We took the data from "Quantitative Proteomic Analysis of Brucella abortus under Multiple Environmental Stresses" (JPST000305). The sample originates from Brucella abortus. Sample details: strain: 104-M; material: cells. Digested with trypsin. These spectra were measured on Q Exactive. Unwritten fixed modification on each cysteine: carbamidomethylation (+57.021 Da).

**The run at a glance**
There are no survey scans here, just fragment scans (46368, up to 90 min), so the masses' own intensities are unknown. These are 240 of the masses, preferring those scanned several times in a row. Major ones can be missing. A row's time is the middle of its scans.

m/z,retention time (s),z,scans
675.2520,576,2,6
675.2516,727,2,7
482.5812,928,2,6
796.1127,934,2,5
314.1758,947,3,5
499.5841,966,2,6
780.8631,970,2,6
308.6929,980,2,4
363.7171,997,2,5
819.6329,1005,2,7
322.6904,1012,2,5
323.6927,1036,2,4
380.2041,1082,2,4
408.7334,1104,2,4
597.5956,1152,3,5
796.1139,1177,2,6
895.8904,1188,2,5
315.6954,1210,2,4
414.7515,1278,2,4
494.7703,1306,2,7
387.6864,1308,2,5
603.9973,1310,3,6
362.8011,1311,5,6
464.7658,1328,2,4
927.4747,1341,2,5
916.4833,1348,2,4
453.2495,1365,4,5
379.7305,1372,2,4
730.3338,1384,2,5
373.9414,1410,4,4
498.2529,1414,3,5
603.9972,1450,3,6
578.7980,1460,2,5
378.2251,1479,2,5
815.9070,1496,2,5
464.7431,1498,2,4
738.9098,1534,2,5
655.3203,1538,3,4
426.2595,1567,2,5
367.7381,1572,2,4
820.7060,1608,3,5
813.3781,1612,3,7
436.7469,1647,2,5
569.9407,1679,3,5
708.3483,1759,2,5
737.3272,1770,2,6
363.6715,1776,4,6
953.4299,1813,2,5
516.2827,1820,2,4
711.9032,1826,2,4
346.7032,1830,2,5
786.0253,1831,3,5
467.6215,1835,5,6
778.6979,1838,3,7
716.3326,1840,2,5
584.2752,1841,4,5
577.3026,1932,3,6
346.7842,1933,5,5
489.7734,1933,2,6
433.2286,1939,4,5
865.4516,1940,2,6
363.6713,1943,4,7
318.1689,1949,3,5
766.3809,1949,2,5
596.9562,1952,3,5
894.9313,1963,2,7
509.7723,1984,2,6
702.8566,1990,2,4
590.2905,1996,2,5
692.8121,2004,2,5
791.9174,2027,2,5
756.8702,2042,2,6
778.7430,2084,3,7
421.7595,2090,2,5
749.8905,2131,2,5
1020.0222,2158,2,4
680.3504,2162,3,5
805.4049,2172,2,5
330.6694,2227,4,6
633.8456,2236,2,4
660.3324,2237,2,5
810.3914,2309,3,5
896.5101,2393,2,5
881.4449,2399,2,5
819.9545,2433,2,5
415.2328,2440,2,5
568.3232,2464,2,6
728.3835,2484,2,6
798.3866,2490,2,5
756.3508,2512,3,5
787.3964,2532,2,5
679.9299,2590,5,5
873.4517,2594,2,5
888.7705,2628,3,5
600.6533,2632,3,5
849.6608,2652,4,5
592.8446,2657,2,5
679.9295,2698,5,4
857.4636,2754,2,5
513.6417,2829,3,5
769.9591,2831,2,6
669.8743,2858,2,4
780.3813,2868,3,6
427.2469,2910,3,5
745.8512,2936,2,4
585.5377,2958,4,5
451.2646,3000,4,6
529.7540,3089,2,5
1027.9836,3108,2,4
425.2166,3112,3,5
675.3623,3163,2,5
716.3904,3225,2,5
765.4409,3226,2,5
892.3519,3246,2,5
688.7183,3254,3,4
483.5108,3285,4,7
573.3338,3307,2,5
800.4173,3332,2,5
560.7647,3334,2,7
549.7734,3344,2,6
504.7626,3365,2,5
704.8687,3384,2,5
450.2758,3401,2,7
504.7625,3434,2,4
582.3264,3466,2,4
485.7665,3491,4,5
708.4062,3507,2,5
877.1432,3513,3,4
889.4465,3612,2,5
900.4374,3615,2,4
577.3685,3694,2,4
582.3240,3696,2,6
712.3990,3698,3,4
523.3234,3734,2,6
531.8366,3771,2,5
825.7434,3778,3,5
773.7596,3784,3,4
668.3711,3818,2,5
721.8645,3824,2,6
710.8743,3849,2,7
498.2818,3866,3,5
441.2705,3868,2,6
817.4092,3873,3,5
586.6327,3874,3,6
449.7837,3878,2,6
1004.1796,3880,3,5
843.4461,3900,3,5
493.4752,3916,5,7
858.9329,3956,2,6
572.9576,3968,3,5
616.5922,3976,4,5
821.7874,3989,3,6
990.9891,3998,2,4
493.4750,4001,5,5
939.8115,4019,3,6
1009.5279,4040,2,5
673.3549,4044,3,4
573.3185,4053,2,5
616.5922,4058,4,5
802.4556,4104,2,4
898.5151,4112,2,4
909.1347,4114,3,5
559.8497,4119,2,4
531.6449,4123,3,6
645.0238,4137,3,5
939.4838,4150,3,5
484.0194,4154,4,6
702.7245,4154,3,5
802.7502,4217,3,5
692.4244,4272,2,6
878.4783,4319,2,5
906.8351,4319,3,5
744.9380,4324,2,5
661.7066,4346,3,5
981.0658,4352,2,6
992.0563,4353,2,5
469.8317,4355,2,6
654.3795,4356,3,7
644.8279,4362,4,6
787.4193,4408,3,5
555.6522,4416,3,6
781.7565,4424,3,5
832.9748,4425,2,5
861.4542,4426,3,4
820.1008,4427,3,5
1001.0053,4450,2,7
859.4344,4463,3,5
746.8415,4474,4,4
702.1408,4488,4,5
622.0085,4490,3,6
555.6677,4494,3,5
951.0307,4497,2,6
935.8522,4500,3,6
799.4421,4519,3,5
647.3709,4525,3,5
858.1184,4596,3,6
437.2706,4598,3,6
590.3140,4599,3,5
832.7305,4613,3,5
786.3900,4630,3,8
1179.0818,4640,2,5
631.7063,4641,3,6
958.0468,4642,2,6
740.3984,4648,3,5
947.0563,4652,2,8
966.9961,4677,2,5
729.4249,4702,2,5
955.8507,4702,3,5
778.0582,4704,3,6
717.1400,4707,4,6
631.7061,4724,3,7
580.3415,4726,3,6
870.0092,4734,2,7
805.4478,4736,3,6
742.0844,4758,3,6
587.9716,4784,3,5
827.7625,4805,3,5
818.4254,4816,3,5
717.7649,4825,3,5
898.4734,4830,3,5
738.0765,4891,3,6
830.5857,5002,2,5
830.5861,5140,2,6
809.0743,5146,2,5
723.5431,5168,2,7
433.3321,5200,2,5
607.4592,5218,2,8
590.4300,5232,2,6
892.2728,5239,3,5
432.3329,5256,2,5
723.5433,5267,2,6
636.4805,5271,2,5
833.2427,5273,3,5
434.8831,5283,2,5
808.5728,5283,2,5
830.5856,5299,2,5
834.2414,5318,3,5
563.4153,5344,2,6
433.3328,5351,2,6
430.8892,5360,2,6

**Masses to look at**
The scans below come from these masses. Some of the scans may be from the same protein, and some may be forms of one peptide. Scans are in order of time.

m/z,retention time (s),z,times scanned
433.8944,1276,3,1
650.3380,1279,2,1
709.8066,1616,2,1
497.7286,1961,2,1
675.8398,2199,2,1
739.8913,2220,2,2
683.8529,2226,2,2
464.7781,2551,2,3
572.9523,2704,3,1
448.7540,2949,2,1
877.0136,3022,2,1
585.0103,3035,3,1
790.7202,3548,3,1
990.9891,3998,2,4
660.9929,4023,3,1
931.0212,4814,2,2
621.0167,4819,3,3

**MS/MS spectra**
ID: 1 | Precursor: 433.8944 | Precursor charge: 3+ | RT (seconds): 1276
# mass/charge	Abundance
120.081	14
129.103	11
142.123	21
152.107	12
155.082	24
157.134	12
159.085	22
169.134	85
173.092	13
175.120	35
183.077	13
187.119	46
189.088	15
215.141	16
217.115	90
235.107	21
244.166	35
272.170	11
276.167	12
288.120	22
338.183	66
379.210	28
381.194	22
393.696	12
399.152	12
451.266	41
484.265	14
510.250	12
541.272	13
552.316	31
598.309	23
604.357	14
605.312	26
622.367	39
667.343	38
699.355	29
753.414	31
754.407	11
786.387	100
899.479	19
Peak annotations:
  175.120 y1+ +R
  276.167 y2+ +T
  484.265 y4+ +AH
  598.309 y5+ +N
  699.355 y6+ +T
  786.387 y7+ +S
  393.696 y7++
  899.479 y8+ +L
  215.141 b2+ +LT
  288.120 internal TDA
Top candidate: LTDALSTNAHTR
ID confidence: confident
Protein: Processing protease (BruAb1_0505, Q57EN8)

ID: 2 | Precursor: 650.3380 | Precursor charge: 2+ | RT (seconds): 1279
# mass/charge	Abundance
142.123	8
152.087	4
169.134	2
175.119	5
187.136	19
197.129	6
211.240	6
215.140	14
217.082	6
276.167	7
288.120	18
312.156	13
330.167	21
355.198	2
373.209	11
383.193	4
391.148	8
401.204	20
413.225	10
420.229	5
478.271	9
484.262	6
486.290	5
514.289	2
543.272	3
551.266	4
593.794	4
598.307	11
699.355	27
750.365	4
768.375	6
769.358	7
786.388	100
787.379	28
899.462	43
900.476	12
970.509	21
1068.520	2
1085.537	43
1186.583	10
Same neutral mass as scan 1, at another charge and at about the same time. Recurring here: that scan's b2+, y1+, y2+, y4+, y5+, y6+ and y7+.
Peak annotations:
  175.119 y1+ +R
  276.167 y2+ +T
  413.225 y3+ +H
  484.262 y4+ +A
  598.307 y5+ +N
  699.355 y6+ +T
  786.388 y7+ +S
  970.509 y9+ +AL
  1085.537 y10+ +D
  543.272 y10++
  1186.583 y11+ +T
  593.794 y11++
  215.140 b2+ +LT
  330.167 b3+ +D
  401.204 b4+ +A
  514.289 b5+ +L
  768.375 y7-H2O+
  769.358 y7-NH3+
  197.129 b2-H2O+
  312.156 b3-H2O+
  383.193 b4-H2O+
  373.209 a4+
  486.290 a5+
  217.082 internal TD
  288.120 internal TDA
Top candidate: LTDALSTNAHTR
ID confidence: confident
Protein: Processing protease (BruAb1_0505, Q57EN8)

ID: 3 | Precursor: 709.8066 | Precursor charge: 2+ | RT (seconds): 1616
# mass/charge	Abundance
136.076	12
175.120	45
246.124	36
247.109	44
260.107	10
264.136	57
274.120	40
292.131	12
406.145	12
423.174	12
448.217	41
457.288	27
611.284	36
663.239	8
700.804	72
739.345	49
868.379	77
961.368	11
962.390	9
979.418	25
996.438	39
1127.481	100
Peak annotations:
  175.120 y1+ +R
  448.217 y4+ +SAD
  611.284 y5+ +Y
  739.345 y6+ +Q
  868.379 y7+ +E
  996.438 y8+ +Q
  1127.481 y9+ +M
  292.131 b2+ +QY
  423.174 b3+ +M
  979.418 y8-NH3+
  274.120 b2-H2O+
  406.145 b3-NH3+
  663.239 b5-NH3+
  264.136 a2+
  700.804 p-H2O++
  260.107 internal MQ
  136.076 imm. Y
Top candidate: QYMQEQYSADR
ID confidence: confident
Protein: Processing protease (BruAb1_0505, Q57EN8)

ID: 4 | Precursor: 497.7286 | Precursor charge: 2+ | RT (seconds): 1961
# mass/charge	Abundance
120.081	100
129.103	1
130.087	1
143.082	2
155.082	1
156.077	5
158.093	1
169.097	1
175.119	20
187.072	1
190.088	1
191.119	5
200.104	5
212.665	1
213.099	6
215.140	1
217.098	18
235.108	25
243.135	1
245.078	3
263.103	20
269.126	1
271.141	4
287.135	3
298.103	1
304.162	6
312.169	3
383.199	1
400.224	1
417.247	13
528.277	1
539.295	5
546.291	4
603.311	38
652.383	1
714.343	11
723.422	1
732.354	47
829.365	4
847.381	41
Peak annotations:
  175.119 y1+ +R
  304.162 y2+ +E
  417.247 y3+ +L
  546.291 y4+ +E
  603.311 y5+ +G
  732.354 y6+ +E
  847.381 y7+ +D
  263.103 b2+ +FD
  158.093 y1-NH3+
  287.135 y2-NH3+
  400.224 y3-NH3+
  528.277 y4-H2O+
  714.343 y6-H2O+
  829.365 y7-H2O+
  235.108 a2+
  187.072 internal EG
  215.140 internal EL-CO
  243.135 internal EL
  245.078 internal DE
  120.081 imm. F
Top candidate: FDEGELER
ID confidence: confident
Protein: Processing protease (BruAb1_0505, Q57EN8)

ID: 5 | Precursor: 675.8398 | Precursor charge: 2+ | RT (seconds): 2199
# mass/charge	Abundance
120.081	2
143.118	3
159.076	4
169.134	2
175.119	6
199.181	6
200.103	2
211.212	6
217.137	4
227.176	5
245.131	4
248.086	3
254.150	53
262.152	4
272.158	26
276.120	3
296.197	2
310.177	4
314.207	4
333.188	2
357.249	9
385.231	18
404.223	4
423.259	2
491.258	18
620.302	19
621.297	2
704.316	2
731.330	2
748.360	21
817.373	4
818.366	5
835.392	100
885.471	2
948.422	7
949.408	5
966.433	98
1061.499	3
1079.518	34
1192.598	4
Peak annotations:
  175.119 y1+ +R
  262.152 y2+ +S
  333.188 y3+ +A
  404.223 y4+ +A
  491.258 y5+ +S
  620.302 y6+ +E
  748.360 y7+ +Q
  835.392 y8+ +S
  966.433 y9+ +M
  1079.518 y10+ +L
  1192.598 y11+ +L
  159.076 b2+ +AS
  272.158 b3+ +L
  731.330 y7-NH3+
  818.366 y8-NH3+
  948.422 y9-H2O+
  949.408 y9-NH3+
  1061.499 y10-H2O+
  254.150 b3-H2O+
  199.181 internal LL-CO
  217.137 internal LM-CO
  227.176 internal LL
  245.131 internal LM
  296.197 internal SLL-H2O
  314.207 internal SLL
Top candidate: ASLLMSQESAASR
ID confidence: confident
Protein: Processing protease (BruAb1_0505, Q57EN8)

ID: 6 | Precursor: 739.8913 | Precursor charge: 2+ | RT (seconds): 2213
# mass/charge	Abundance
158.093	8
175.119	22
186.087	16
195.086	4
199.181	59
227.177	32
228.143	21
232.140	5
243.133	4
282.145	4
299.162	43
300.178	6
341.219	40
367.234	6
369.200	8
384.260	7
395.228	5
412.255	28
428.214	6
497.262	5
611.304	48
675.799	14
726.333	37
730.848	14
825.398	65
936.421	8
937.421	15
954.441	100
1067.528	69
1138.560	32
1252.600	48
Peak annotations:
  175.119 y1+ +R
  825.398 y7+
  954.441 y8+ +E
  1067.528 y9+ +I
  412.255 b4+
  158.093 y1-NH3+
  936.421 y8-H2O+
  937.421 y8-NH3+
  395.228 b4-NH3+
  384.260 a4+
  199.181 internal LL-CO
  227.177 internal LL
  243.133 internal IE
Top candidate: QLLGIEGITTM(+15.99)MR
ID confidence: doubtful
Alternative assignments: QLLGEIGITTM(+15.99)MR, doubtful; QLLGEIGITTMM(+15.99)R, doubtful

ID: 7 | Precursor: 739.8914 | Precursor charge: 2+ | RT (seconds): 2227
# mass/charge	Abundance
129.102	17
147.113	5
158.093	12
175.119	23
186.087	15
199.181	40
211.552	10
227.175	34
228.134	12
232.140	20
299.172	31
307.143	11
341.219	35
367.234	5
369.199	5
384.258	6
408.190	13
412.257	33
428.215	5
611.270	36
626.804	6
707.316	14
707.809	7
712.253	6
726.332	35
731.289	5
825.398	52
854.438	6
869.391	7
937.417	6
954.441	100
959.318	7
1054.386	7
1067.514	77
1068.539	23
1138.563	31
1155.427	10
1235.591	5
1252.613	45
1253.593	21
Peak annotations: none
Top candidate: no reliable match

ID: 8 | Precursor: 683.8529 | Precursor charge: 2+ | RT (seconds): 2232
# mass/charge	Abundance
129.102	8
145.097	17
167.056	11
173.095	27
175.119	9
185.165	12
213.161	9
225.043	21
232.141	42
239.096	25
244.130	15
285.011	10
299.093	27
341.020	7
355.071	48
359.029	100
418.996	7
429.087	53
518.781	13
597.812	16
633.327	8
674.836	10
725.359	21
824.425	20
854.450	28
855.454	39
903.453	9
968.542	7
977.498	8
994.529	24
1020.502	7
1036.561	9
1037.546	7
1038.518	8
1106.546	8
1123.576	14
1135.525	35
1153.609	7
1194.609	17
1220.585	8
Peak annotations: none
Top candidate: no reliable match

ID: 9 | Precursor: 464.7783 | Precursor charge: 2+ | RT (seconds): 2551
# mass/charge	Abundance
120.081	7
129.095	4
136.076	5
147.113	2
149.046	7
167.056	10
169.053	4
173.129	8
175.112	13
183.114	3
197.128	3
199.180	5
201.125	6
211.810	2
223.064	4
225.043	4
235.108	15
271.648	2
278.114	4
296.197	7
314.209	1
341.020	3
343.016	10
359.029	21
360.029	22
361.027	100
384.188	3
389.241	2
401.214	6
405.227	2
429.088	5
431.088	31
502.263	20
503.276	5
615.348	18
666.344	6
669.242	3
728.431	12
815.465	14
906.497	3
Peak annotations:
  401.214 y3+ +PER
  502.263 y4+ +T
  615.348 y5+ +I
  728.431 y6+ +L
  815.465 y7+ +S
  201.125 b2+ +LS
  314.209 b3+ +L
  384.188 y3-NH3+
  183.114 b2-H2O+
  296.197 b3-H2O+
  173.129 a2+
Top candidate: LSLITPER
ID confidence: confident
Protein: Processing protease (BruAb1_0505, Q57EN8)

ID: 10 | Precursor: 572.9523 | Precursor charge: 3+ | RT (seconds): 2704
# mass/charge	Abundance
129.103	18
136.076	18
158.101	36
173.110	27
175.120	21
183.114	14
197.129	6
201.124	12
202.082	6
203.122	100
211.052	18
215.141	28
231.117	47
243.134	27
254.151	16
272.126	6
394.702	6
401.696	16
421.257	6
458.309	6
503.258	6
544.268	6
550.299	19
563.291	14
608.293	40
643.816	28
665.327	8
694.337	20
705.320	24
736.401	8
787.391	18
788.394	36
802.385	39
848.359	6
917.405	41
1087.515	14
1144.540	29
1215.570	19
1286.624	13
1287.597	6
Peak annotations:
  175.120 y1+ +R
  421.257 y3+ +FV
  550.299 y4+ +E
  665.327 y5+ +D
  802.385 y6+ +H
  401.696 y6++
  917.405 y7+ +D
  1087.515 y9+ +GI
  544.268 y9++
  1144.540 y10+ +G
  1215.570 y11+ +A
  608.293 y11++
  1286.624 y12+ +A
  643.816 y12++
  694.337 y13++ +T
  231.117 b2+ +MV
  203.122 a2+
  183.114 internal VT-H2O
  201.124 internal VT
Top candidate: MVVTAAGGIDHDEFVR
ID confidence: confident
Protein: Processing protease (BruAb1_0505, Q57EN8)

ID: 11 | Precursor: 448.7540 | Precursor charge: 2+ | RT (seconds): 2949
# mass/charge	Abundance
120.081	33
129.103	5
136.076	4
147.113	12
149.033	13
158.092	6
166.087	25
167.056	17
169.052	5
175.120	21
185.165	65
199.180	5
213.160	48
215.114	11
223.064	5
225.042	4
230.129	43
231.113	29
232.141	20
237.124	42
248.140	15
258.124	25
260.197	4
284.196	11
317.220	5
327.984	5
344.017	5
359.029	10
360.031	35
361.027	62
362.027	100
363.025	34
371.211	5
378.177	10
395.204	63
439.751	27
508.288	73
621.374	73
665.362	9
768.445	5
Peak annotations:
  175.120 y1+ +R
  232.141 y2+ +G
  395.204 y3+ +Y
  508.288 y4+ +L
  621.374 y5+ +L
  768.445 y6+ +F
  665.362 b5+
  158.092 y1-NH3+
  215.114 y2-NH3+
  378.177 y3-NH3+
  258.124 b2-H2O+
  371.211 b3-H2O+
  248.140 a2+
  439.751 p-H2O++
  120.081 imm. F
  136.076 imm. Y
Top candidate: QFLLYGR
ID confidence: confident
Protein: Processing protease (BruAb1_0505, Q57EN8)

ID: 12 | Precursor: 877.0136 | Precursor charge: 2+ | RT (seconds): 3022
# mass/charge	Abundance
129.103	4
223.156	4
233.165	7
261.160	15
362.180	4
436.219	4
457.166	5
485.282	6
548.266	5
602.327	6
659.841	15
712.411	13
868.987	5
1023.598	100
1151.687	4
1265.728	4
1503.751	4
Peak annotations:
  485.282 y5+
  712.411 y8+ +AGV
  1023.598 y11+ +PTI
  1151.687 y12+ +K
  1265.728 y13+ +N
  261.160 b2+ +LF
  602.327 b5+ +LNN
  233.165 a2+
Top candidate: LFLNNKPTIAGVGPVGR
ID confidence: fairly confident
Protein: Processing protease (BruAb1_0505, Q57EN8)

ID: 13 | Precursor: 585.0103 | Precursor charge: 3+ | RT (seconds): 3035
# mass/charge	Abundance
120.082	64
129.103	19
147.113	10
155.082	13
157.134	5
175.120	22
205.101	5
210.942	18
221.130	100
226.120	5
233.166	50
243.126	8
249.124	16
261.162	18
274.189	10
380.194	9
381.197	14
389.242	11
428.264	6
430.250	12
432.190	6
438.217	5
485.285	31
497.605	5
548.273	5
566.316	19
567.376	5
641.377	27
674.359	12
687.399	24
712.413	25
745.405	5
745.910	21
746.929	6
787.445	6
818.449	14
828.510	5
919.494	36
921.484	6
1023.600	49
The same neutral mass as scan 12, at another charge and at about the same time. Shared peaks include that scan's b2+, y5+, y8+ and y11+.
Peak annotations:
  175.120 y1+ +R
  428.264 y4+ +PVG
  485.285 y5+ +G
  641.377 y7+ +GV
  712.413 y8+ +A
  1023.600 y11+ +PTI
  261.162 b2+ +LF
  233.166 a2+
  155.082 internal GP
  120.082 imm. F
Top candidate: LFLNNKPTIAGVGPVGR
ID confidence: fairly confident
Protein: Processing protease (BruAb1_0505, Q57EN8)

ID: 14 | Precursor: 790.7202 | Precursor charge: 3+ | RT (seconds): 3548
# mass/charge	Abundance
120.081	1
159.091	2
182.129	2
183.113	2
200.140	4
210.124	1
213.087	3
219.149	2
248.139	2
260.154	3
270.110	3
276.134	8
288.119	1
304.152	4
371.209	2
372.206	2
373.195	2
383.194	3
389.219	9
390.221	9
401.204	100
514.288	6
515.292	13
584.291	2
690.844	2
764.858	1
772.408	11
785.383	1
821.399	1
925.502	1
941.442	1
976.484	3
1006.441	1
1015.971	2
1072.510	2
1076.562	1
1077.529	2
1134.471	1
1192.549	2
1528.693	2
Peak annotations:
  976.484 y8+
  1077.529 y9+ +T
  1192.549 y10+ +D
  1528.693 y14+
  764.858 y14++
  821.399 y15++ +I
  941.442 y17-NH3++
  210.124 b2-H2O+
  200.140 a2+
  120.081 imm. F
Top candidate: QVIMQEIGAAHDTPDDIVFDR
ID confidence: fairly confident
Protein: Processing protease (BruAb1_0505, Q57EN8)

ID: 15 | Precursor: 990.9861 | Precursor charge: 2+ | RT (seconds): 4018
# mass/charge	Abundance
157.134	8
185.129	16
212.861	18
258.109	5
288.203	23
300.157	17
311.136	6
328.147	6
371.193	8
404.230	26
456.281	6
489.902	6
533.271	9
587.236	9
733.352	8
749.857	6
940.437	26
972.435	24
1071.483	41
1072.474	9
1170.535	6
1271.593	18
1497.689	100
Peak annotations:
  288.203 y2+ +LR
  940.437 y8+
  1071.483 y9+ +M
  1170.535 y10+ +V
  1271.593 y11+ +T
  1497.689 y13+ +PE
  185.129 b2+ +AI
  157.134 a2+
  300.157 internal LGE
  328.147 internal PET
Top candidate: AILGEPETVMSFTSDDLR
ID confidence: fairly confident
Protein: Processing protease (BruAb1_0505, Q57EN8)

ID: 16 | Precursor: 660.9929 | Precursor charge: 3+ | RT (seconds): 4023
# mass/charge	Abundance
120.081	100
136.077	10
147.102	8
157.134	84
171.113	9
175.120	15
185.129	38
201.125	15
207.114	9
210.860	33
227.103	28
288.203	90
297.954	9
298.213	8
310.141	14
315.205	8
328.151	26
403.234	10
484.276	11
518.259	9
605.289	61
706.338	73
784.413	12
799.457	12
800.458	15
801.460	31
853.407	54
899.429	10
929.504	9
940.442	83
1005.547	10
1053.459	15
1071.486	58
The same neutral mass as scan 15, in a different charge state and at about the same time. The peaks in common include scan 15's b2+, y2+, y8+ and y9+.
Peak annotations:
  175.120 y1+ +R
  288.203 y2+ +L
  403.234 y3+ +D
  518.259 y4+ +D
  605.289 y5+ +S
  706.338 y6+ +T
  853.407 y7+ +F
  940.442 y8+ +S
  1071.486 y9+ +M
  185.129 b2+ +AI
  298.213 b3+ +L
  484.276 b5+ +GE
  1053.459 y9-H2O+
  157.134 a2+
  171.113 internal LG
  201.125 internal TV
  227.103 internal EP
  310.141 internal PET-H2O
  328.151 internal PET
  120.081 imm. F
Top candidate: AILGEPETVMSFTSDDLR
ID confidence: confident
Protein: Processing protease (BruAb1_0505, Q57EN8)

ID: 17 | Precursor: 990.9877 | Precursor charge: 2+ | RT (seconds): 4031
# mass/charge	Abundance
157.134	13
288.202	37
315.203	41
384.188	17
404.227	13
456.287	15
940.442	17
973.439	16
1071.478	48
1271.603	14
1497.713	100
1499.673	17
Same precursor as scan 15 and at about the same time. Recurring here: that scan's y2+, y8+, y9+, y11+ and y13+.
Peak annotations:
  288.202 y2+ +LR
  940.442 y8+
  1071.478 y9+ +M
  1271.603 y11+ +TV
  1497.713 y13+ +PE
  157.134 a2+
Top candidate: AILGEPETVMSFTSDDLR
ID confidence: fairly confident
Protein: Processing protease (BruAb1_0505, Q57EN8)

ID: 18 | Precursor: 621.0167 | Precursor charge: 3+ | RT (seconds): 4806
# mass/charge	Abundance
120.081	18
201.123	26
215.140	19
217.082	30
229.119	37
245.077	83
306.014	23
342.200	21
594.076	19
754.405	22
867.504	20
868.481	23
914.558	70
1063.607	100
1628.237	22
Peak annotations:
  754.405 y6+
  867.504 y7+ +I
  1063.607 y9+ +PV
  245.077 b2+ +DE
  217.082 a2+
  201.123 internal VE-CO
  229.119 internal VE
  342.200 internal ELV
Top candidate: DELVELVPVIIDELHK
ID confidence: fairly confident
Protein: Processing protease (BruAb1_0505, Q57EN8)

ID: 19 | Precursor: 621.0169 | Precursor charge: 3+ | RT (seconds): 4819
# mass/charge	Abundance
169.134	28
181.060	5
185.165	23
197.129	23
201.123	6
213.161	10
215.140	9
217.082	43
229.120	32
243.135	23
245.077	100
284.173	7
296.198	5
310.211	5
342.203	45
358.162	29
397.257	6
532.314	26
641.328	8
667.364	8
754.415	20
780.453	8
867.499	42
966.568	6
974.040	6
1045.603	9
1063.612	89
Same precursor as scan 18 and at about the same time. The peaks in common include that scan's b2+, y6+, y7+ and y9+.
Peak annotations:
  284.173 y2+ +HK
  397.257 y3+ +L
  641.328 y5+ +DE
  754.415 y6+ +I
  867.499 y7+ +I
  966.568 y8+ +V
  1063.612 y9+ +P
  532.314 y9++
  245.077 b2+ +DE
  358.162 b3+ +L
  1045.603 y9-H2O+
  217.082 a2+
  169.134 internal VP-CO
  185.165 internal LV-CO
  197.129 internal VP
  201.123 internal VE-CO
  213.161 internal LV
  215.140 internal EL-CO
  229.120 internal VE
  243.135 internal EL
  296.198 internal VPV
  342.203 internal ELV
Top candidate: DELVELVPVIIDELHK
ID confidence: confident
Protein: Processing protease (BruAb1_0505, Q57EN8)

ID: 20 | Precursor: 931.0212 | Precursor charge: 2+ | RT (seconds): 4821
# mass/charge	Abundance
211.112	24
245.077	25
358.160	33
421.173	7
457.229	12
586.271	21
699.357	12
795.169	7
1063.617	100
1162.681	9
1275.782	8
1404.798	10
The same neutral mass as scan 19, in a different charge state and at about the same time. Recurring here: that scan's b2+, b3+ and y9+.
Peak annotations:
  1063.617 y9+
  1162.681 y10+ +V
  1275.782 y11+ +L
  1404.798 y12+ +E
  245.077 b2+ +DE
  358.160 b3+ +L
  457.229 b4+ +V
  586.271 b5+ +E
  699.357 b6+ +L
Top candidate: DELVELVPVIIDELHK
ID confidence: fairly confident
Protein: Processing protease (BruAb1_0505, Q57EN8)

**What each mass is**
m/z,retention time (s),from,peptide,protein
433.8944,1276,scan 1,LTDALSTNAHTR,Processing protease (Q57EN8)
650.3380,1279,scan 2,LTDALSTNAHTR,Processing protease (Q57EN8)
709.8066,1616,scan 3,QYMQEQYSADR,Processing protease (Q57EN8)
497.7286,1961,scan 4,FDEGELER,Processing protease (Q57EN8)
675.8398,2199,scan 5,ASLLMSQESAASR,Processing protease (Q57EN8)
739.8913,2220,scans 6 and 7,QLLGIEGITTM(+15.99)MR (only a guess),-
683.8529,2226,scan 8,unknown,-
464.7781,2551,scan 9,LSLITPER,Processing protease (Q57EN8)
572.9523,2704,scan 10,MVVTAAGGIDHDEFVR,Processing protease (Q57EN8)
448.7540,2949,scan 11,QFLLYGR,Processing protease (Q57EN8)
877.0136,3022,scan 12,LFLNNKPTIAGVGPVGR,Processing protease (Q57EN8)
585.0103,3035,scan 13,LFLNNKPTIAGVGPVGR,Processing protease (Q57EN8)
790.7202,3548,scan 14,QVIMQEIGAAHDTPDDIVFDR,Processing protease (Q57EN8)
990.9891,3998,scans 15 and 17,AILGEPETVMSFTSDDLR,Processing protease (Q57EN8)
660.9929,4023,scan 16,AILGEPETVMSFTSDDLR,Processing protease (Q57EN8)
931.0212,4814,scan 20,DELVELVPVIIDELHK,Processing protease (Q57EN8)
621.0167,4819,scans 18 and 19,DELVELVPVIIDELHK,Processing protease (Q57EN8)

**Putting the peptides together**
- Scans 1, 2, 3, 4, 5, 9, 10, 11, 12, 13, 14, 15, 16, 17, 18, 19 and 20: 11 peptides of Processing protease (BruAb1_0505, Q57EN8). These scans cover residues 112-119, 122-142, 156-200, 307-322, 341-353, 360-366, 377-384, 392-408 and 415-426 of its 430 residues.